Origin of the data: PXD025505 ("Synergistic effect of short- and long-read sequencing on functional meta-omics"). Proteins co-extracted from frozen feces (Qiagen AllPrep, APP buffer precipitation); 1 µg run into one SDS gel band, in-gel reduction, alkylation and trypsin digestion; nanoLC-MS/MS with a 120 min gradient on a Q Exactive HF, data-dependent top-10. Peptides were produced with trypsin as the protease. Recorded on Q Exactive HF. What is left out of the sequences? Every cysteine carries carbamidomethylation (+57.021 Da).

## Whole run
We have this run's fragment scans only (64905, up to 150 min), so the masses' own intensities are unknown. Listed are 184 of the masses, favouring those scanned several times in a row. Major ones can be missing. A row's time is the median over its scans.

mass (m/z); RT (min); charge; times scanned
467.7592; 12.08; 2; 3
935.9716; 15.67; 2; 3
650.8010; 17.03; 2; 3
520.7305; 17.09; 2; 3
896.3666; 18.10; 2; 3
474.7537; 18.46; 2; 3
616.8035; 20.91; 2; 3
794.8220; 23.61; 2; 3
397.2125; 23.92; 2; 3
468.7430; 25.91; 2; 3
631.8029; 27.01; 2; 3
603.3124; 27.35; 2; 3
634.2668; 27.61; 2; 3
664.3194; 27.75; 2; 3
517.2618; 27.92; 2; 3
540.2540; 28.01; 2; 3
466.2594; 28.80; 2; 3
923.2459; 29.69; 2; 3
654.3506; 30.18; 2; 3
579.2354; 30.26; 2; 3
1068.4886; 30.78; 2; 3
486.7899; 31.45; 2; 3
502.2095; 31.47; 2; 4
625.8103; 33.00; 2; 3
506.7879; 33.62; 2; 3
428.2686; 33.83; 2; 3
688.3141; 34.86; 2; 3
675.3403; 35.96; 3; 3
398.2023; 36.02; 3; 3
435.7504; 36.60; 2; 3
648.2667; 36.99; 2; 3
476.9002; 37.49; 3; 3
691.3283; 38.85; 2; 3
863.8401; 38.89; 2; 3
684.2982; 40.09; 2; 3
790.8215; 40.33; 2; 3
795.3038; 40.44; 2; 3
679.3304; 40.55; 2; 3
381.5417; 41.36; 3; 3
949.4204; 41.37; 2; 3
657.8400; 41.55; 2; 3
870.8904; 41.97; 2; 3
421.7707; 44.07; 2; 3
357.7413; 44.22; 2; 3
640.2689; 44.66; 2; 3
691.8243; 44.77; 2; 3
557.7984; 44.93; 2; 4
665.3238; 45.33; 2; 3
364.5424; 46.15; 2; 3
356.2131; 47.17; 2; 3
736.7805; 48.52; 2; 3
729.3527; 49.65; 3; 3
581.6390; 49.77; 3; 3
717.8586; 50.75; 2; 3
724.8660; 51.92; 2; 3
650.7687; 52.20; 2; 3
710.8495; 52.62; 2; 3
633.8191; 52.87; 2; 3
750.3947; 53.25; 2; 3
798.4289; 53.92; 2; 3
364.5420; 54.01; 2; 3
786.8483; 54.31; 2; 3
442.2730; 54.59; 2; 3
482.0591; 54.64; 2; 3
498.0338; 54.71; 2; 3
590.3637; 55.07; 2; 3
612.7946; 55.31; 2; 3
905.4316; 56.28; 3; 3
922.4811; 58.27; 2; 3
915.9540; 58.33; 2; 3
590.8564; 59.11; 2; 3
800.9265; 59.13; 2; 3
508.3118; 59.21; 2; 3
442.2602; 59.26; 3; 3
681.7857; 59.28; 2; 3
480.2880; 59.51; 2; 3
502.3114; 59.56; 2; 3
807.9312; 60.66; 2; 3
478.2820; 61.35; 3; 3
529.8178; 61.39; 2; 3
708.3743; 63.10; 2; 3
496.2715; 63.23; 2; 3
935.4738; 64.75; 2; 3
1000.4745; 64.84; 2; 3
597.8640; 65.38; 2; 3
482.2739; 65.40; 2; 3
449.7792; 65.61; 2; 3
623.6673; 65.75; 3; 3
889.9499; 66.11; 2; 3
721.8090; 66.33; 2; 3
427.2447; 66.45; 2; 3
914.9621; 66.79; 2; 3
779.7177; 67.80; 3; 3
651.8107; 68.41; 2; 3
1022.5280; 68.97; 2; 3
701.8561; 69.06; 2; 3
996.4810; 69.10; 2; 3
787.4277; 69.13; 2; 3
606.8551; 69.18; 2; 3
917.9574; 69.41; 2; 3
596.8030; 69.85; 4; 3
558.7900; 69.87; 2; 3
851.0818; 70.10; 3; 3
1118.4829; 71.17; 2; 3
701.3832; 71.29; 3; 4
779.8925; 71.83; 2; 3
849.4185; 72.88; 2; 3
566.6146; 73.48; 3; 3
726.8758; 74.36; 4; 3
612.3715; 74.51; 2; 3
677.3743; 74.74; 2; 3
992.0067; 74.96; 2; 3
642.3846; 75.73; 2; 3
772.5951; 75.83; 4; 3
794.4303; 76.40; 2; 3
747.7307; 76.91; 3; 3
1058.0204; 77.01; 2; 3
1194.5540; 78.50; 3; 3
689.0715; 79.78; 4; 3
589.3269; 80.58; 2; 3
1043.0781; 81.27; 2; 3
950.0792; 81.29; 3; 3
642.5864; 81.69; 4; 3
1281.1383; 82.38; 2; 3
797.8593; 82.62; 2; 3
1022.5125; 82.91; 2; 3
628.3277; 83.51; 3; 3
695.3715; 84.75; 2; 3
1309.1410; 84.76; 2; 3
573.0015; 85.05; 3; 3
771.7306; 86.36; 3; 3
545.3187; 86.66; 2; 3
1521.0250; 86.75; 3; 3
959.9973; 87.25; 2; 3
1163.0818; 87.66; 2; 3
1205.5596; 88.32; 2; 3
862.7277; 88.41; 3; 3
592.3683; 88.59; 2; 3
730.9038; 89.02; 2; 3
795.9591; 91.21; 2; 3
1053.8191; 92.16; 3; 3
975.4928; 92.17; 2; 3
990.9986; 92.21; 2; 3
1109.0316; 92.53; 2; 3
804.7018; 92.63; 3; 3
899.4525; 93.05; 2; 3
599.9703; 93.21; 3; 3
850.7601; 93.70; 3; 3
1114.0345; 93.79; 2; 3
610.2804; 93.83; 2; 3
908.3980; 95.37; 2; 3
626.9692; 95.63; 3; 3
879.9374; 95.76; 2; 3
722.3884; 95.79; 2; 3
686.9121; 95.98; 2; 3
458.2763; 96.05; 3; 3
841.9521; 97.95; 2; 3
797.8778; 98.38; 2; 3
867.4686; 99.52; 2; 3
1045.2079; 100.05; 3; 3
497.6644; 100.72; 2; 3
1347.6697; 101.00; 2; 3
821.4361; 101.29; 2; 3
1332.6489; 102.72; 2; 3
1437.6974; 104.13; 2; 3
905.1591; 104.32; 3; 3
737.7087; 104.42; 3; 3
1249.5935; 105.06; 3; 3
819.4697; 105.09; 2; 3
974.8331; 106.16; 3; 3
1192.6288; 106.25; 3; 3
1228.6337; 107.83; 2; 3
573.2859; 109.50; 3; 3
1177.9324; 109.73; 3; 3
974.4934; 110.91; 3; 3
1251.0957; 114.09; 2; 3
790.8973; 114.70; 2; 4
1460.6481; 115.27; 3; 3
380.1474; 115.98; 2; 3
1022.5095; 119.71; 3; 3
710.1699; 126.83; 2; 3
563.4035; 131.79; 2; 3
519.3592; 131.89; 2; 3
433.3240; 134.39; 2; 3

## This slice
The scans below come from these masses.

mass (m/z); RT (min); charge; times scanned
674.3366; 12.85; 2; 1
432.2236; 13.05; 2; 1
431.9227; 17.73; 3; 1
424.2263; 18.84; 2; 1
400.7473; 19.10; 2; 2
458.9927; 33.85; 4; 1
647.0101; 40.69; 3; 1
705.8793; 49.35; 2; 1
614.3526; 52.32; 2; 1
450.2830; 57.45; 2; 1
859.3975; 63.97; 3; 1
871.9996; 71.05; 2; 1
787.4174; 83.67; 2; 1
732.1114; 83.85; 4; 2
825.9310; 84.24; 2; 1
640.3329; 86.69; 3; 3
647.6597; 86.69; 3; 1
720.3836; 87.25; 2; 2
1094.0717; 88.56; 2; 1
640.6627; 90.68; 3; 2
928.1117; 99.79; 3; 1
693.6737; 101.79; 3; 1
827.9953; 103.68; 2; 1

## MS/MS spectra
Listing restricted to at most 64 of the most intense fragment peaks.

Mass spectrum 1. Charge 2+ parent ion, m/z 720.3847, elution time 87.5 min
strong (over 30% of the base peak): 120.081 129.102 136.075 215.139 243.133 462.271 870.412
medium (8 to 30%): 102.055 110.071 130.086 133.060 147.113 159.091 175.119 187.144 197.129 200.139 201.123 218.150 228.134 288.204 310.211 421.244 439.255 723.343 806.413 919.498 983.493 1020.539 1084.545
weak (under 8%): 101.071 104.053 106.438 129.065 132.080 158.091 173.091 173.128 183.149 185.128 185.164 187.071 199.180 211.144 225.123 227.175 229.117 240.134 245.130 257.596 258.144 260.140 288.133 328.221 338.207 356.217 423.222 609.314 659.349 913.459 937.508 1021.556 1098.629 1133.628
Peak labels:
| m/z | ion |
|---|---|
| 147.113 | y1 +K |
| 218.150 | y2 +A |
| 462.271 | y4 +PF |
| 609.314 | y5 +M[Oxidation] |
| 723.343 | y6 +N |
| 870.412 | y7 +F |
| 983.493 | y8 +L |
| 1084.545 | y9 +T |
| 243.133 | b2 +EL |
| 356.217 | b3 +L |
| 129.102 | y1-H2O |
| 130.086 | y1-NH3 |
| 200.139 | y2-H2O |
| 201.123 | y2-NH3 |
| 659.349 | y6-CH4SO |
| 806.413 | y7-CH4SO |
| 919.498 | y8-CH4SO |
| 1133.628 | y10-CH4SO |
| 225.123 | b2-H2O |
| 338.207 | b3-H2O |
| 439.255 | b4-H2O |
| 102.055 | a1 |
| 215.139 | a2 |
| 328.221 | a3 |
| 199.180 | internal LL-CO |
| 227.175 | internal LL |
| 245.130 | internal PF |
| 104.053 | Imm-M |
| 120.081 | Imm-F |
Peptide call: ELLTLFNM[Oxidation]PFAK (99%)

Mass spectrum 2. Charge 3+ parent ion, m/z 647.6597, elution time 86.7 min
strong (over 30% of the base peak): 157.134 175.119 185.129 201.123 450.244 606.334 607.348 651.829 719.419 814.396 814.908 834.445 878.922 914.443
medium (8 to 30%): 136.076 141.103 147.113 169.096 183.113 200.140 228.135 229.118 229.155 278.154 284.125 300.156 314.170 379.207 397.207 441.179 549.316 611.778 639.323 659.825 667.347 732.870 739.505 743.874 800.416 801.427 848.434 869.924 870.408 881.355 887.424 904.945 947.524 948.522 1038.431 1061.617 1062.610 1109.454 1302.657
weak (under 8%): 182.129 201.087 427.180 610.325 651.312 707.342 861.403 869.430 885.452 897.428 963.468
Peak labels: none made
Peptide call: no reliable match

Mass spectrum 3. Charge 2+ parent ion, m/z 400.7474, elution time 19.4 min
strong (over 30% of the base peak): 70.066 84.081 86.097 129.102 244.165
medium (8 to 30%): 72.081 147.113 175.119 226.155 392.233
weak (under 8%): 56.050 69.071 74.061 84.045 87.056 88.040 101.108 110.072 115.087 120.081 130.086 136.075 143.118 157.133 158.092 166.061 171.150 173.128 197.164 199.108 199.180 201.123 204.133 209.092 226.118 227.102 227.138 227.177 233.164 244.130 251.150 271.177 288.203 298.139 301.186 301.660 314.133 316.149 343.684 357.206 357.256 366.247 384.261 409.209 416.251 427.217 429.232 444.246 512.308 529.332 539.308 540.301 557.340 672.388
Peak labels:
| m/z | ion |
|---|---|
| 147.113 | y1 +K |
| 244.165 | y2 +P |
| 357.256 | y3 +L |
| 672.388 | y6 +DSL |
| 244.130 | b2 +KD |
| 444.246 | b4 +SL |
| 557.340 | b5 +L |
| 129.102 | y1-H2O |
| 130.086 | y1-NH3 |
| 226.155 | y2-H2O |
| 227.138 | y2-NH3 |
| 226.118 | b2-H2O |
| 227.102 | b2-NH3 |
| 314.133 | b3-NH3 |
| 427.217 | b4-NH3 |
| 539.308 | b5-H2O |
| 540.301 | b5-NH3 |
| 101.108 | a1 |
| 416.251 | a4 |
| 529.332 | a5 |
| 392.233 | precursor-NH3++ |
| 173.128 | internal SL-CO |
| 199.180 | internal LL-CO |
| 201.123 | internal SL |
| 227.177 | internal LL |
| 298.139 | internal DSL-H2O |
| 316.149 | internal DSL |
| 429.232 | internal DSLL |
| 70.066 | Imm-P |
| 84.081 | Imm-K-NH3 |
| 86.097 | Imm-L/I |
| 88.040 | Imm-D |
Peptide call: KDSLLPK (95%)

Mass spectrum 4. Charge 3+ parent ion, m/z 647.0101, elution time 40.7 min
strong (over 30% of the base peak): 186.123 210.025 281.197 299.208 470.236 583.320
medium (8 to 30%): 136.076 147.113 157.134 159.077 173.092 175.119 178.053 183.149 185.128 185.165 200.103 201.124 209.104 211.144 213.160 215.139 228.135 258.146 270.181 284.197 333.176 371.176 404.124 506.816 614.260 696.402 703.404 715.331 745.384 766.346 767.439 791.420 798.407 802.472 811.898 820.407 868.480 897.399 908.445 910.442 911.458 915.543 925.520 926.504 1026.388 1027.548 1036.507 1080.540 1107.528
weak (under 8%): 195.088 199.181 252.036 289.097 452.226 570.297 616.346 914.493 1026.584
Peak labels:
| m/z | ion |
|---|---|
| 147.113 | y1 +K |
| 333.176 | y3 +GE |
| 470.236 | y4 +H |
| 583.320 | y5 +I |
| 696.402 | y6 +I |
| 767.439 | y7 +A |
| 868.480 | y8 +T |
| 820.407 | y15++ |
| 186.123 | b2 +GK |
| 299.208 | b3 +L |
| 258.146 | y2-H2O |
| 452.226 | y4-H2O |
| 811.898 | y15-NH3++ |
| 281.197 | b3-H2O |
| 371.176 | internal PLC |
| 404.124 | internal CQD |
| 614.260 | internal PLCQD |
Peptide call: GKLPLCQDTGTAIIHGEK at M+1 (99%)

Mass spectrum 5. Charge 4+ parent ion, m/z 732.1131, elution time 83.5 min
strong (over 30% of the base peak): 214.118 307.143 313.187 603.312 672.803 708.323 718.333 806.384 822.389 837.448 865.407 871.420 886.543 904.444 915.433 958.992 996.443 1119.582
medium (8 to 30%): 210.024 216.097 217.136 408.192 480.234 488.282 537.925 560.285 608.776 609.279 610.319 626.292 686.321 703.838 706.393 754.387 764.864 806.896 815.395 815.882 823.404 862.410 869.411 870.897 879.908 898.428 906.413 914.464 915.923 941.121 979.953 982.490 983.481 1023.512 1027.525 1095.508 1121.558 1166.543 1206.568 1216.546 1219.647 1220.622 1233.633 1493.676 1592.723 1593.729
Peak labels:
| m/z | ion |
|---|---|
| 307.143 | y2 +CK |
| 408.192 | y3 +T |
| 626.292 | y5 +FA |
| 754.387 | y6 +K |
| 869.411 | y7 +D |
| 982.490 | y8 +L |
| 1119.582 | y9 +H |
| 560.285 | y9++ |
| 703.838 | y12++ +SAE |
| 822.389 | y21+++ |
| 871.420 | y22+++ +F |
| 904.444 | y23+++ +V |
| 214.118 | b2 +NV |
| 313.187 | b3 +V |
| 609.279 | y5-NH3 |
Peptide call: NVVFGIRPEDIYDSAEHLDKFATCK at M+1 (90%)

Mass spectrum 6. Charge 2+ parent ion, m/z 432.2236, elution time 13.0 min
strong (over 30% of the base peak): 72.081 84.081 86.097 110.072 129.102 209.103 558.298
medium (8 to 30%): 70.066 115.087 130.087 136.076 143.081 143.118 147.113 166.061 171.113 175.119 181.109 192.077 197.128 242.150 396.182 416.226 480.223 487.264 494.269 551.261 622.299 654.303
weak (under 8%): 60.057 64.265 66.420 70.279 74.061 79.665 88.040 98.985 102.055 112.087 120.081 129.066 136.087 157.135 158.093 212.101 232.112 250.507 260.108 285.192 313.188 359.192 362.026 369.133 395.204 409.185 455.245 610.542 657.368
Peak labels:
| m/z | ion |
|---|---|
| 175.119 | y1 +R |
| 409.185 | y3 +SM[Oxidation] |
| 480.223 | y4 +A |
| 551.261 | y5 +A |
| 622.299 | y6 +A |
| 143.081 | b2 +AA |
| 242.150 | b3 +V |
| 313.188 | b4 +A |
| 158.093 | y1-NH3 |
| 416.226 | y4-CH4SO |
| 487.264 | y5-CH4SO |
| 558.298 | y6-CH4SO |
| 657.368 | y7-CH4SO |
| 115.087 | a2 |
| 285.192 | a4 |
| 72.081 | Imm-V |
| 112.087 | Imm-R-NH3 |
Peptide call: AAVAAASM[Oxidation]R (99%)

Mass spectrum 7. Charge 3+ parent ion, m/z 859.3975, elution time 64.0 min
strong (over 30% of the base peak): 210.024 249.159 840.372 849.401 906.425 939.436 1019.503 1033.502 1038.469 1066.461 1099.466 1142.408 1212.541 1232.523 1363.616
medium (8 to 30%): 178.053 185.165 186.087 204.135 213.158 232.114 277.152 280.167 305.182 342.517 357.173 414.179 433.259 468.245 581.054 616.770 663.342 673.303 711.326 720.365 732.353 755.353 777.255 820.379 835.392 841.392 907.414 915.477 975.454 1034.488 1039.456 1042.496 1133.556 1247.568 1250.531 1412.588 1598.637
Peak labels:
| m/z | ion |
|---|---|
| 204.135 | y2 +GK |
| 305.182 | y3 +T |
| 468.245 | y4 +Y |
| 711.326 | y6 +QD |
| 840.372 | y7 +E |
| 939.436 | y8 +V |
| 1099.466 | y9 +C |
| 1212.541 | y10 +I |
| 755.353 | y13++ +PSL |
| 835.392 | y14++ +C |
| 433.259 | b3 +RLY |
| 663.342 | b5 +TE |
| 720.365 | b6 +G |
| 849.401 | b7 +E |
| 906.425 | b8 +G |
| 1066.461 | b9 +C |
| 1250.531 | b11 +PS |
| 1363.616 | b12 +L |
| 1232.523 | b11-H2O |
| 616.770 | b11-H2O++ |
| 673.303 | b12-H2O++ |
| 249.159 | internal LY-CO |
| 277.152 | internal LY |
| 357.173 | internal VEQ |
Peptide call: RLYTEGEGCPSLICVEQDYTGK at M+1 (99%)

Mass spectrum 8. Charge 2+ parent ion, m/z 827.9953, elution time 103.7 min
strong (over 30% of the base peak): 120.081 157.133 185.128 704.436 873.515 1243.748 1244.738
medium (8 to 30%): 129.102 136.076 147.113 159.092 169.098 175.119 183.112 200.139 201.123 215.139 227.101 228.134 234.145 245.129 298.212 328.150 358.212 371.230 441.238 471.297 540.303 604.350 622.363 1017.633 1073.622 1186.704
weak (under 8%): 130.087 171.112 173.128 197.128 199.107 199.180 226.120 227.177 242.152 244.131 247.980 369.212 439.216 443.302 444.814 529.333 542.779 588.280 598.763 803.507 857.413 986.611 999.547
Peak labels:
| m/z | ion |
|---|---|
| 147.113 | y1 +K |
| 234.145 | y2 +S |
| 704.436 | y6 |
| 803.507 | y7 +V |
| 1017.633 | y9 +TL |
| 622.363 | y11++ +PE |
| 185.128 | b2 +AI |
| 298.212 | b3 +L |
| 129.102 | y1-H2O |
| 130.087 | y1-NH3 |
| 157.133 | a2 |
| 328.150 | internal PET |
| 358.212 | internal PFL |
| 441.238 | internal PETL |
| 471.297 | internal PFLI |
| 540.303 | internal PETLV |
| 120.081 | Imm-F |
Peptide call: AILNPETLVPFLISK (98%)

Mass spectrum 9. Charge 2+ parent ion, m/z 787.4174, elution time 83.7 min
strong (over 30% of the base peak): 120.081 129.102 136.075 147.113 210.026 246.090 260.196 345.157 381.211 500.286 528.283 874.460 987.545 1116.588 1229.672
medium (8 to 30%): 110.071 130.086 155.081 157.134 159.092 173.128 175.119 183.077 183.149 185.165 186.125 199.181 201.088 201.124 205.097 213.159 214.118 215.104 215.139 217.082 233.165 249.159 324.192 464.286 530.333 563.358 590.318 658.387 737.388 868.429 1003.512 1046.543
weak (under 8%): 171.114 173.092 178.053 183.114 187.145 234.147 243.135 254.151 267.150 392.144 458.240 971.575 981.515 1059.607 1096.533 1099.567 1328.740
Peak labels:
| m/z | ion |
|---|---|
| 175.119 | y1 +R |
| 530.333 | y4 +EII |
| 658.387 | y5 +Q |
| 874.460 | y7 +SE |
| 987.545 | y8 +L |
| 1116.588 | y9 +E |
| 1229.672 | y10 +L |
| 1328.740 | y11 +V |
| 246.090 | b2 +MN |
| 345.157 | b3 +V |
| 458.240 | b4 +L |
| 1099.567 | y9-NH3 |
Peptide call: MNVLELSEQEIIR (99%)

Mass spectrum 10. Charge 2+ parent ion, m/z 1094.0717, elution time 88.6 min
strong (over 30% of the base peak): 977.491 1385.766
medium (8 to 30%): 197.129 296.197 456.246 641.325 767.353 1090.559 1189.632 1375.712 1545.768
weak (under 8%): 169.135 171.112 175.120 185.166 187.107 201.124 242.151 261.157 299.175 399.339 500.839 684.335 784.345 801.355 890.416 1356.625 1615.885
Peak labels:
| m/z | ion |
|---|---|
| 767.353 | y7 |
| 977.491 | y9 +PI |
| 1090.559 | y10 +I |
| 1189.632 | y11 +V |
| 1385.766 | y13 +PV |
| 456.246 | b5 |
| 641.325 | b7 +NA |
| 801.355 | b8 +C |
| 187.107 | a2 |
| 171.112 | internal LG |
| 197.129 | internal PV |
| 242.151 | internal LGA |
| 296.197 | internal PVV |
Peptide call: DVLGANACPVVIPIGAEESFK at M+1 (90%)

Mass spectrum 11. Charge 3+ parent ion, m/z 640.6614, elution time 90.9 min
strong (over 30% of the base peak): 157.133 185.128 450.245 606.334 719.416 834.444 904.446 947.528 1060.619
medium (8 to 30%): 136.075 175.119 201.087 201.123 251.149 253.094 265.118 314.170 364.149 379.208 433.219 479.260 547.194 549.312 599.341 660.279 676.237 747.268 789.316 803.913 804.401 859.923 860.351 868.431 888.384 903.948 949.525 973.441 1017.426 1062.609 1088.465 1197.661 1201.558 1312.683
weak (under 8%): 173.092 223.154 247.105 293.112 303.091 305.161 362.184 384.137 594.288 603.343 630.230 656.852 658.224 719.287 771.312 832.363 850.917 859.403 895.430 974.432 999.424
Peak labels:
| m/z | ion |
|---|---|
| 175.119 | y1 +R |
| 379.208 | y3 +GF |
| 450.245 | y4 +A |
| 549.312 | y5 +V |
| 606.334 | y6 +G |
| 719.416 | y7 +I |
| 834.444 | y8 +D |
| 947.528 | y9 +I |
| 1060.619 | y10 +L |
| 1197.661 | y11 +H |
| 599.341 | y11++ |
| 656.852 | y12++ +N[Deamidated] |
| 868.431 | y15++ +EYM |
| 903.948 | y16++ +A |
| 185.128 | b2 +IA |
| 314.170 | b3 +E |
| 860.351 | b7 |
| 973.441 | b8 +L |
| 1201.558 | b10 +ID |
| 305.161 | y2-NH3 |
| 362.184 | y3-NH3 |
| 433.219 | y4-NH3 |
| 895.430 | y16-NH3++ |
| 157.133 | a2 |
| 832.363 | a7 |
| 173.092 | internal AE-CO |
| 201.087 | internal AE |
| 223.154 | internal HL-CO |
| 251.149 | internal HL |
| 253.094 | internal N[Deamidated]H |
| 265.118 | internal EY-CO |
| 293.112 | internal EY |
| 364.149 | internal AEY |
| 479.260 | internal N[Deamidated]HLI |
| 547.194 | internal YMN[Deamidated]H |
| 136.075 | Imm-Y |
| 904.446 | y16++ 13C |
Peptide call: IAEYMN[Deamidated]HLIDIGVAGFR (99%)

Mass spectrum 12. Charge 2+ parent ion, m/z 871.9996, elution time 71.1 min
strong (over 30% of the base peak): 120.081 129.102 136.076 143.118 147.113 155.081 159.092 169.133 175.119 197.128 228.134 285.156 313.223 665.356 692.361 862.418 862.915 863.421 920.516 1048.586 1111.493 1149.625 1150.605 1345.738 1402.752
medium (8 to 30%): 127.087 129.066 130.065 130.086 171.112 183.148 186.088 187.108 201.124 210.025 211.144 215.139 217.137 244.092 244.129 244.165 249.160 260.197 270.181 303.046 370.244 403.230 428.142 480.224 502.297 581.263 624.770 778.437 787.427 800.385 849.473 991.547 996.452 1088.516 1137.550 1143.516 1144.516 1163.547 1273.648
Peak labels:
| m/z | ion |
|---|---|
| 147.113 | y1 +K |
| 502.297 | y5 |
| 665.356 | y6 +Y |
| 778.437 | y7 +I |
| 849.473 | y8 +A |
| 920.516 | y9 +A |
| 991.547 | y10 +A |
| 1048.586 | y11 +G |
| 1149.625 | y12 +T |
| 1345.738 | y14 +PV |
| 1402.752 | y15 +G |
| 171.112 | b2 +IG |
| 228.134 | b3 +G |
| 129.102 | y1-H2O |
| 130.086 | y1-NH3 |
| 143.118 | a2 |
| 285.156 | internal GGIG |
| 136.076 | Imm-Y |
Peptide call: IGGIGPVTGAAAIYGQAVK (90%)

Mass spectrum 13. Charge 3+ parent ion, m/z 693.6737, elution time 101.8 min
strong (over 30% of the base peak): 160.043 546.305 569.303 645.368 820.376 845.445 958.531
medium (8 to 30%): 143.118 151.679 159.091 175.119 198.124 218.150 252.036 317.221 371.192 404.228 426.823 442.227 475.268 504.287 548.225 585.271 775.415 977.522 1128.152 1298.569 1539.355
Peak labels:
| m/z | ion |
|---|---|
| 218.150 | y2 +AK |
| 404.228 | y3 +W |
| 475.268 | y4 +A |
| 546.305 | y5 +A |
| 645.368 | y6 +V |
| 845.445 | y8 +AE |
| 958.531 | y9 +I |
| 371.192 | internal AEVA |
| 159.091 | Imm-W |
Peptide call: DKDAVSACCLIAEVAAWAK at M+1 (90%)

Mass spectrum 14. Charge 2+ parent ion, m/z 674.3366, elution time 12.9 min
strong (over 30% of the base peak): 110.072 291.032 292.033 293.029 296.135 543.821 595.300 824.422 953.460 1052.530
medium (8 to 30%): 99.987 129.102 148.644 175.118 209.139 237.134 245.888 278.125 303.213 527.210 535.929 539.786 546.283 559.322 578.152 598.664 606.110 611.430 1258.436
Peak labels:
| m/z | ion |
|---|---|
| 175.118 | y1 +R |
| 303.213 | y2 +K |
| 824.422 | y6 |
| 953.460 | y7 +E |
| 1052.530 | y8 +V |
| 595.300 | y9++ +H |
| 296.135 | b3 +SAH |
| 278.125 | b3-H2O |
| 209.139 | internal HV-CO |
| 237.134 | internal HV |
| 110.072 | Imm-H |
Peptide call: SAHVEYQTEKR (99%)

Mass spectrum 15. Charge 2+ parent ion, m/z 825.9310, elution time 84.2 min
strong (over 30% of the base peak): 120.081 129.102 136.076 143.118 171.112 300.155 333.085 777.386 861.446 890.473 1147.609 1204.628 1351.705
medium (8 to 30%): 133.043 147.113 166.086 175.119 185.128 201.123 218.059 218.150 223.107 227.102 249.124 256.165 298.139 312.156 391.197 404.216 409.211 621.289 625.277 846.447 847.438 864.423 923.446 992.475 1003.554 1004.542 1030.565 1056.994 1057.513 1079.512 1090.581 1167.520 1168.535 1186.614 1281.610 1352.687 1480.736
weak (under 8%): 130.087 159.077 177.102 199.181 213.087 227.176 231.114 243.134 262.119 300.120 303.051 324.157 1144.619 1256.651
Peak labels:
| m/z | ion |
|---|---|
| 166.086 | y1 +F |
| 223.107 | y2 +G |
| 324.157 | y3 +T |
| 621.289 | y6 +PEA |
| 777.386 | y7 +R |
| 890.473 | y8 +I |
| 1003.554 | y9 +L |
| 1090.581 | y10 +S |
| 1147.609 | y11 +G |
| 1204.628 | y12 +G |
| 1351.705 | y13 +F |
| 1480.736 | y14 +E |
| 171.112 | b2 +GL |
| 300.155 | b3 +E |
| 1030.565 | b10 |
| 1256.651 | b12 +PE |
| 1186.614 | y12-H2O |
| 143.118 | a2 |
| 159.077 | internal TG |
| 199.181 | internal LI-CO |
| 201.123 | internal SL |
| 227.102 | internal PE |
| 227.176 | internal LI |
| 243.134 | internal LE |
| 262.119 | internal FGG |
| 298.139 | internal PEA |
| 120.081 | Imm-F |
Peptide call: GLEFGGSLIRPEATGF (99%)

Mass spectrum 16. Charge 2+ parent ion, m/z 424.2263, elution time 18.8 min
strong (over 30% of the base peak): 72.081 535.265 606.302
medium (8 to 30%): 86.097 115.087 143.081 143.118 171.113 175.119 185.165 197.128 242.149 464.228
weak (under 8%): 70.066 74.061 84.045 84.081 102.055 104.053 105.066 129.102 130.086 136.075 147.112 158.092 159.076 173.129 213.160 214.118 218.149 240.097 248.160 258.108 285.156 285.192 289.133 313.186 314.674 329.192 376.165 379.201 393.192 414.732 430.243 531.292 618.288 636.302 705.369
Relative to scan 6, this peptide measures about 15.99 Da lighter. Recurring here: that scan's b2, b3, b4 and y1. Shifted by that mass: that scan's y3 to 393.192, y4 to 464.228, y5 to 535.265, y6 to 606.302.
Peak labels:
| m/z | ion |
|---|---|
| 175.119 | y1 +R |
| 393.192 | y3 +SM |
| 464.228 | y4 +A |
| 535.265 | y5 +A |
| 606.302 | y6 +A |
| 705.369 | y7 +V |
| 143.081 | b2 +AA |
| 242.149 | b3 +V |
| 313.186 | b4 +A |
| 158.092 | y1-NH3 |
| 289.133 | y2-NH3 |
| 376.165 | y3-NH3 |
| 115.087 | a2 |
| 285.192 | a4 |
| 143.118 | internal AV-CO |
| 159.076 | internal AS |
| 171.113 | internal AV |
| 214.118 | internal AAA |
| 72.081 | Imm-V |
| 104.053 | Imm-M |
Peptide call: AAVAAASMR (99%)

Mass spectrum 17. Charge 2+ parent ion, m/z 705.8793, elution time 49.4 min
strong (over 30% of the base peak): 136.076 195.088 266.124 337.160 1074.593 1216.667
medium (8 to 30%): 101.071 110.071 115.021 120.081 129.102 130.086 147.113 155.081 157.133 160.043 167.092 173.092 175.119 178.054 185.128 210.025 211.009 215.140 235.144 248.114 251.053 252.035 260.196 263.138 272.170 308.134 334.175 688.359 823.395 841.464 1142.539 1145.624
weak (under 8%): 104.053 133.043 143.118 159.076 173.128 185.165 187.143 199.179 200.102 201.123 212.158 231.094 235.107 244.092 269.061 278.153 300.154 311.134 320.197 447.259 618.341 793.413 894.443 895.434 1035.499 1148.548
Peak labels:
| m/z | ion |
|---|---|
| 175.119 | y1 +R |
| 793.413 | y7 |
| 1074.593 | y10 +PAL |
| 1145.624 | y11 +A |
| 1216.667 | y12 +A |
| 195.088 | b2 +GH |
| 266.124 | b3 +A |
| 337.160 | b4 +A |
| 618.341 | b7 +PAL |
| 248.114 | b3-H2O |
| 167.092 | a2 |
| 157.133 | internal AL-CO |
| 185.128 | internal AL |
| 235.107 | internal YA |
| 110.071 | Imm-H |
| 136.076 | Imm-Y |
Peptide call: GHAAPALYAALAER (90%)

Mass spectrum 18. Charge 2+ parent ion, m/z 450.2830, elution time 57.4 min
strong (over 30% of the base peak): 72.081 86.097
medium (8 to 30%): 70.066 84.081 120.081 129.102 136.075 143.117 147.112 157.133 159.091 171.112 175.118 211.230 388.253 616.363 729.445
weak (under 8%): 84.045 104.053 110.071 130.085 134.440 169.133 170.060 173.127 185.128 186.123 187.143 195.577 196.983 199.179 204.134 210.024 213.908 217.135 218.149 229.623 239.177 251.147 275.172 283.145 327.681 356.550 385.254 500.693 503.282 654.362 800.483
Peak labels:
| m/z | ion |
|---|---|
| 147.112 | y1 +K |
| 218.149 | y2 +A |
| 275.172 | y3 +G |
| 388.253 | y4 +L |
| 503.282 | y5 +D |
| 616.363 | y6 +L |
| 729.445 | y7 +L |
| 800.483 | y8 +A |
| 171.112 | b2 +VA |
| 129.102 | y1-H2O |
| 130.085 | y1-NH3 |
| 143.117 | a2 |
| 157.133 | internal AL-CO |
| 185.128 | internal AL |
| 72.081 | Imm-V |
| 84.081 | Imm-K-NH3 |
| 86.097 | Imm-L/I |
Peptide call: VALLDLGAK (99%)

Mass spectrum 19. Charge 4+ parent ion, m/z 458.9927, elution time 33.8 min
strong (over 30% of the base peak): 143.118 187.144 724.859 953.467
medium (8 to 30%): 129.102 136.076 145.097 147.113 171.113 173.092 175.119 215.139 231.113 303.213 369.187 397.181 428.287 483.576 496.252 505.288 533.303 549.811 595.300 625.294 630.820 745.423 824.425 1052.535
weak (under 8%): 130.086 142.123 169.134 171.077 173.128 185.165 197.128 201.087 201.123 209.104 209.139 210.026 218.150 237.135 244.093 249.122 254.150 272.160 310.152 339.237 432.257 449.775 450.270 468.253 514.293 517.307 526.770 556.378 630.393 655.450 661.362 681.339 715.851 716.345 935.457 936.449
Peak labels:
| m/z | ion |
|---|---|
| 175.119 | y1 +R |
| 303.213 | y2 +K |
| 432.257 | y3 +E |
| 533.303 | y4 +T |
| 661.362 | y5 +Q |
| 824.425 | y6 +Y |
| 953.467 | y7 +E |
| 1052.535 | y8 +V |
| 526.770 | y8++ |
| 595.300 | y9++ +H |
| 630.820 | y10++ +A |
| 681.339 | y11++ +T |
| 724.859 | y12++ +S |
| 483.576 | y12+++ |
| 171.113 | b2 +GI |
| 272.160 | b3 +T |
| 935.457 | y7-H2O |
| 936.449 | y7-NH3 |
| 715.851 | y12-H2O++ |
| 716.345 | y12-NH3++ |
| 254.150 | b3-H2O |
| 143.118 | a2 |
| 145.097 | internal TA-CO |
| 173.092 | internal TA |
| 173.128 | internal IS-CO |
| 187.144 | internal IT-CO |
| 197.128 | internal IT-H2O |
| 201.123 | internal IS |
| 209.104 | internal AH |
| 209.139 | internal HV-CO |
| 215.139 | internal IT |
| 237.135 | internal HV |
| 310.152 | internal TAH |
| 397.181 | internal STAH |
| 136.076 | Imm-Y |
Peptide call: GITISTAHVEYQTEKR (99%)

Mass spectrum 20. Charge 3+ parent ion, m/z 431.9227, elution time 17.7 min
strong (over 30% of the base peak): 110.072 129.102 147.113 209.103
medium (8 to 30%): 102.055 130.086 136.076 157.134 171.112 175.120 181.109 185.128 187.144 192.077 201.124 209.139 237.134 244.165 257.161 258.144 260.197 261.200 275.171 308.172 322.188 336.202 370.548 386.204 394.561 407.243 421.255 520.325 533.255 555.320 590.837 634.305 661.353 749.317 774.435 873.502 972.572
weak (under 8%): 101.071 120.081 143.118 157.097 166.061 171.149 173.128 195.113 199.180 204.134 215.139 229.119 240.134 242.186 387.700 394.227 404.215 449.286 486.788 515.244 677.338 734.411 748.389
Peak labels:
| m/z | ion |
|---|---|
| 147.113 | y1 +K |
| 275.171 | y2 +Q |
| 404.215 | y3 +E |
| 533.255 | y4 +E |
| 661.353 | y5 +K |
| 774.435 | y6 +L |
| 873.502 | y7 +V |
| 972.572 | y8 +V |
| 486.788 | y8++ |
| 555.320 | y9++ +H |
| 370.548 | y9+++ |
| 590.837 | y10++ +A |
| 394.227 | y10+++ |
| 185.128 | b2 +IA |
| 322.188 | b3 +H |
| 421.255 | b4 +V |
| 520.325 | b5 +V |
| 129.102 | y1-H2O |
| 130.086 | y1-NH3 |
| 257.161 | y2-H2O |
| 258.144 | y2-NH3 |
| 386.204 | y3-H2O |
| 515.244 | y4-H2O |
| 157.134 | a2 |
| 181.109 | internal AH-CO |
| 209.103 | internal AH |
| 209.139 | internal HV-CO |
| 237.134 | internal HV |
| 242.186 | internal LK |
| 308.172 | internal AHV |
| 336.202 | internal HVV |
| 407.243 | internal AHVV |
| 449.286 | internal HVVL |
| 101.071 | Imm-Q |
| 102.055 | Imm-E |
| 110.072 | Imm-H |
| 394.561 | y10+++ 13C |
Peptide call: IAHVVLKEEQK (99%)

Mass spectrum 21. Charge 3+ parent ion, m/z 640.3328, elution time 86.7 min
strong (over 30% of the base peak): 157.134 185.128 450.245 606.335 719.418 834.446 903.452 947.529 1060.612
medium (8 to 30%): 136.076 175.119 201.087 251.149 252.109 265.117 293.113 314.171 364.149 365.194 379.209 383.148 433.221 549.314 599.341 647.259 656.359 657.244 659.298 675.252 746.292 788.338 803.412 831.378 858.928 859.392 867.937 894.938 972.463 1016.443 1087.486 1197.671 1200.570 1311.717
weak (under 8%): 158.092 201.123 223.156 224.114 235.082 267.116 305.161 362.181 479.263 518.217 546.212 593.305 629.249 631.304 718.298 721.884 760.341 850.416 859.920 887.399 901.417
Against scan 11, the neutral mass is about 0.99 Da lighter. The peaks in common include that scan's y5, y6, y7, y8, y9, y10, y11 and y11++. Moved by the same mass, divided by the ion's charge: that scan's b8 to 972.463, b10 to 1200.570, y12++ to 656.359, y15++ to 867.937, y16++ to 903.452.
Peak labels:
| m/z | ion |
|---|---|
| 175.119 | y1 +R |
| 379.209 | y3 +GF |
| 450.245 | y4 +A |
| 549.314 | y5 +V |
| 606.335 | y6 +G |
| 719.418 | y7 +I |
| 834.446 | y8 +D |
| 947.529 | y9 +I |
| 1060.612 | y10 +L |
| 1197.671 | y11 +H |
| 599.341 | y11++ |
| 1311.717 | y12 +N |
| 656.359 | y12++ |
| 721.884 | y13++ +M |
| 803.412 | y14++ +Y |
| 867.937 | y15++ +E |
| 903.452 | y16++ +A |
| 185.128 | b2 +IA |
| 314.171 | b3 +E |
| 972.463 | b8 |
| 1200.570 | b10 +ID |
| 158.092 | y1-NH3 |
| 305.161 | y2-NH3 |
| 362.181 | y3-NH3 |
| 433.221 | y4-NH3 |
| 858.928 | y15-H2O++ |
| 894.938 | y16-NH3++ |
| 157.134 | a2 |
| 201.087 | internal AE |
| 223.156 | internal HL-CO |
| 224.114 | internal NH-CO |
| 251.149 | internal HL |
| 252.109 | internal NH |
| 265.117 | internal EY-CO |
| 293.113 | internal EY |
| 364.149 | internal AEY |
| 365.194 | internal NHL |
| 383.148 | internal MNH |
| 479.263 | internal HLID |
| 546.212 | internal YMNH |
| 136.076 | Imm-Y |
Peptide call: IAEYMNHLIDIGVAGFR (99%)

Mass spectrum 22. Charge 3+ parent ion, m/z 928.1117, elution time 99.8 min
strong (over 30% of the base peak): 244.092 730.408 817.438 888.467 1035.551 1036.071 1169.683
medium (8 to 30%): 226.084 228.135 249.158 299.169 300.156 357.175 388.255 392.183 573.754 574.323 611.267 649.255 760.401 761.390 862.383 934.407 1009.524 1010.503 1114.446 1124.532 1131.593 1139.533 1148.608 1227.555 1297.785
Peak labels:
| m/z | ion |
|---|---|
| 388.255 | y4 |
| 574.323 | y6 +AD |
| 730.408 | y8 +GV |
| 817.438 | y9 +S |
| 888.467 | y10 +A |
| 1035.551 | y11 +F |
| 1148.608 | y12 +L |
| 1227.555 | b10 |
| 1131.593 | y12-NH3 |
| 228.135 | internal GVA |
| 244.092 | internal ADG |
| 357.175 | internal IQD |
| 392.183 | internal DYL |
Peptide call: SDESYKEQFIQDYLFASGVADGALK at M+1 (80%); alternatively SDESYKEQFIQ[Deamidated]DYLFASGVADGALK (10%)
The 1 Da shift has two readings: isotope or deamidation.

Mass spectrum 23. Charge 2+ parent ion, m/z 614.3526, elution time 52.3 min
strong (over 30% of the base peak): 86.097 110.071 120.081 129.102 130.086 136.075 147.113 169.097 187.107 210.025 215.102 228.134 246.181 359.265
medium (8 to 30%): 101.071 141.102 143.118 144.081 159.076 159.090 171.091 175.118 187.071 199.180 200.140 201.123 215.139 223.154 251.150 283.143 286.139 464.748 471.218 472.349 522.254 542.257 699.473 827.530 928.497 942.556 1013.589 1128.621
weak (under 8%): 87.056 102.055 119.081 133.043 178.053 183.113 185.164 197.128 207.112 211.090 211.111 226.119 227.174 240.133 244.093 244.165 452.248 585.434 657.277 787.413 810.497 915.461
Peak labels:
| m/z | ion |
|---|---|
| 147.113 | y1 +K |
| 246.181 | y2 +V |
| 359.265 | y3 +L |
| 472.349 | y4 +I |
| 585.434 | y5 +I |
| 699.473 | y6 +N |
| 942.556 | y8 +EN |
| 1013.589 | y9 +A |
| 1128.621 | y10 +D |
| 215.102 | b2 +VD |
| 286.139 | b3 +A |
| 129.102 | y1-H2O |
| 130.086 | y1-NH3 |
| 187.107 | a2 |
| 159.076 | internal DA-CO |
| 187.071 | internal DA |
| 199.180 | internal II-CO |
| 200.140 | internal NI-CO |
| 227.174 | internal II |
| 228.134 | internal NI |
| 244.093 | internal EN |
| 471.218 | internal ENNI |
| 86.097 | Imm-L/I |
| 87.056 | Imm-N |
| 102.055 | Imm-E |
Peptide call: VDAENNIILVK (99%)

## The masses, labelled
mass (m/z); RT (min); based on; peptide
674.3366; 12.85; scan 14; SAHVEYQTEKR
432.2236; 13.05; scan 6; AAVAAASM[Oxidation]R
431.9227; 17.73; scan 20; IAHVVLKEEQK
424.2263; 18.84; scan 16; AAVAAASMR
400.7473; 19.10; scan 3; KDSLLPK
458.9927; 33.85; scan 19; GITISTAHVEYQTEKR
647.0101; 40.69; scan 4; GKLPLCQDTGTAIIHGEK at M+1
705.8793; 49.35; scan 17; GHAAPALYAALAER
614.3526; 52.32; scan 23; VDAENNIILVK
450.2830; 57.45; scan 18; VALLDLGAK
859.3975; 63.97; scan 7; RLYTEGEGCPSLICVEQDYTGK at M+1
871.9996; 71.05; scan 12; IGGIGPVTGAAAIYGQAVK
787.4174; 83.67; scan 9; MNVLELSEQEIIR
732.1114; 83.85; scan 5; NVVFGIRPEDIYDSAEHLDKFATCK at M+1
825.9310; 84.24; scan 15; GLEFGGSLIRPEATGF
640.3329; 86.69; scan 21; IAEYMNHLIDIGVAGFR
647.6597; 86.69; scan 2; unassigned
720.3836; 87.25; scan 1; ELLTLFNM[Oxidation]PFAK
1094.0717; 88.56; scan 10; DVLGANACPVVIPIGAEESFK at M+1
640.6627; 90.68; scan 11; IAEYMN[Deamidated]HLIDIGVAGFR
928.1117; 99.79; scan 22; SDESYKEQFIQDYLFASGVADGALK at M+1 (uncertain)
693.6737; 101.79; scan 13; DKDAVSACCLIAEVAAWAK at M+1
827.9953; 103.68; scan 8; AILNPETLVPFLISK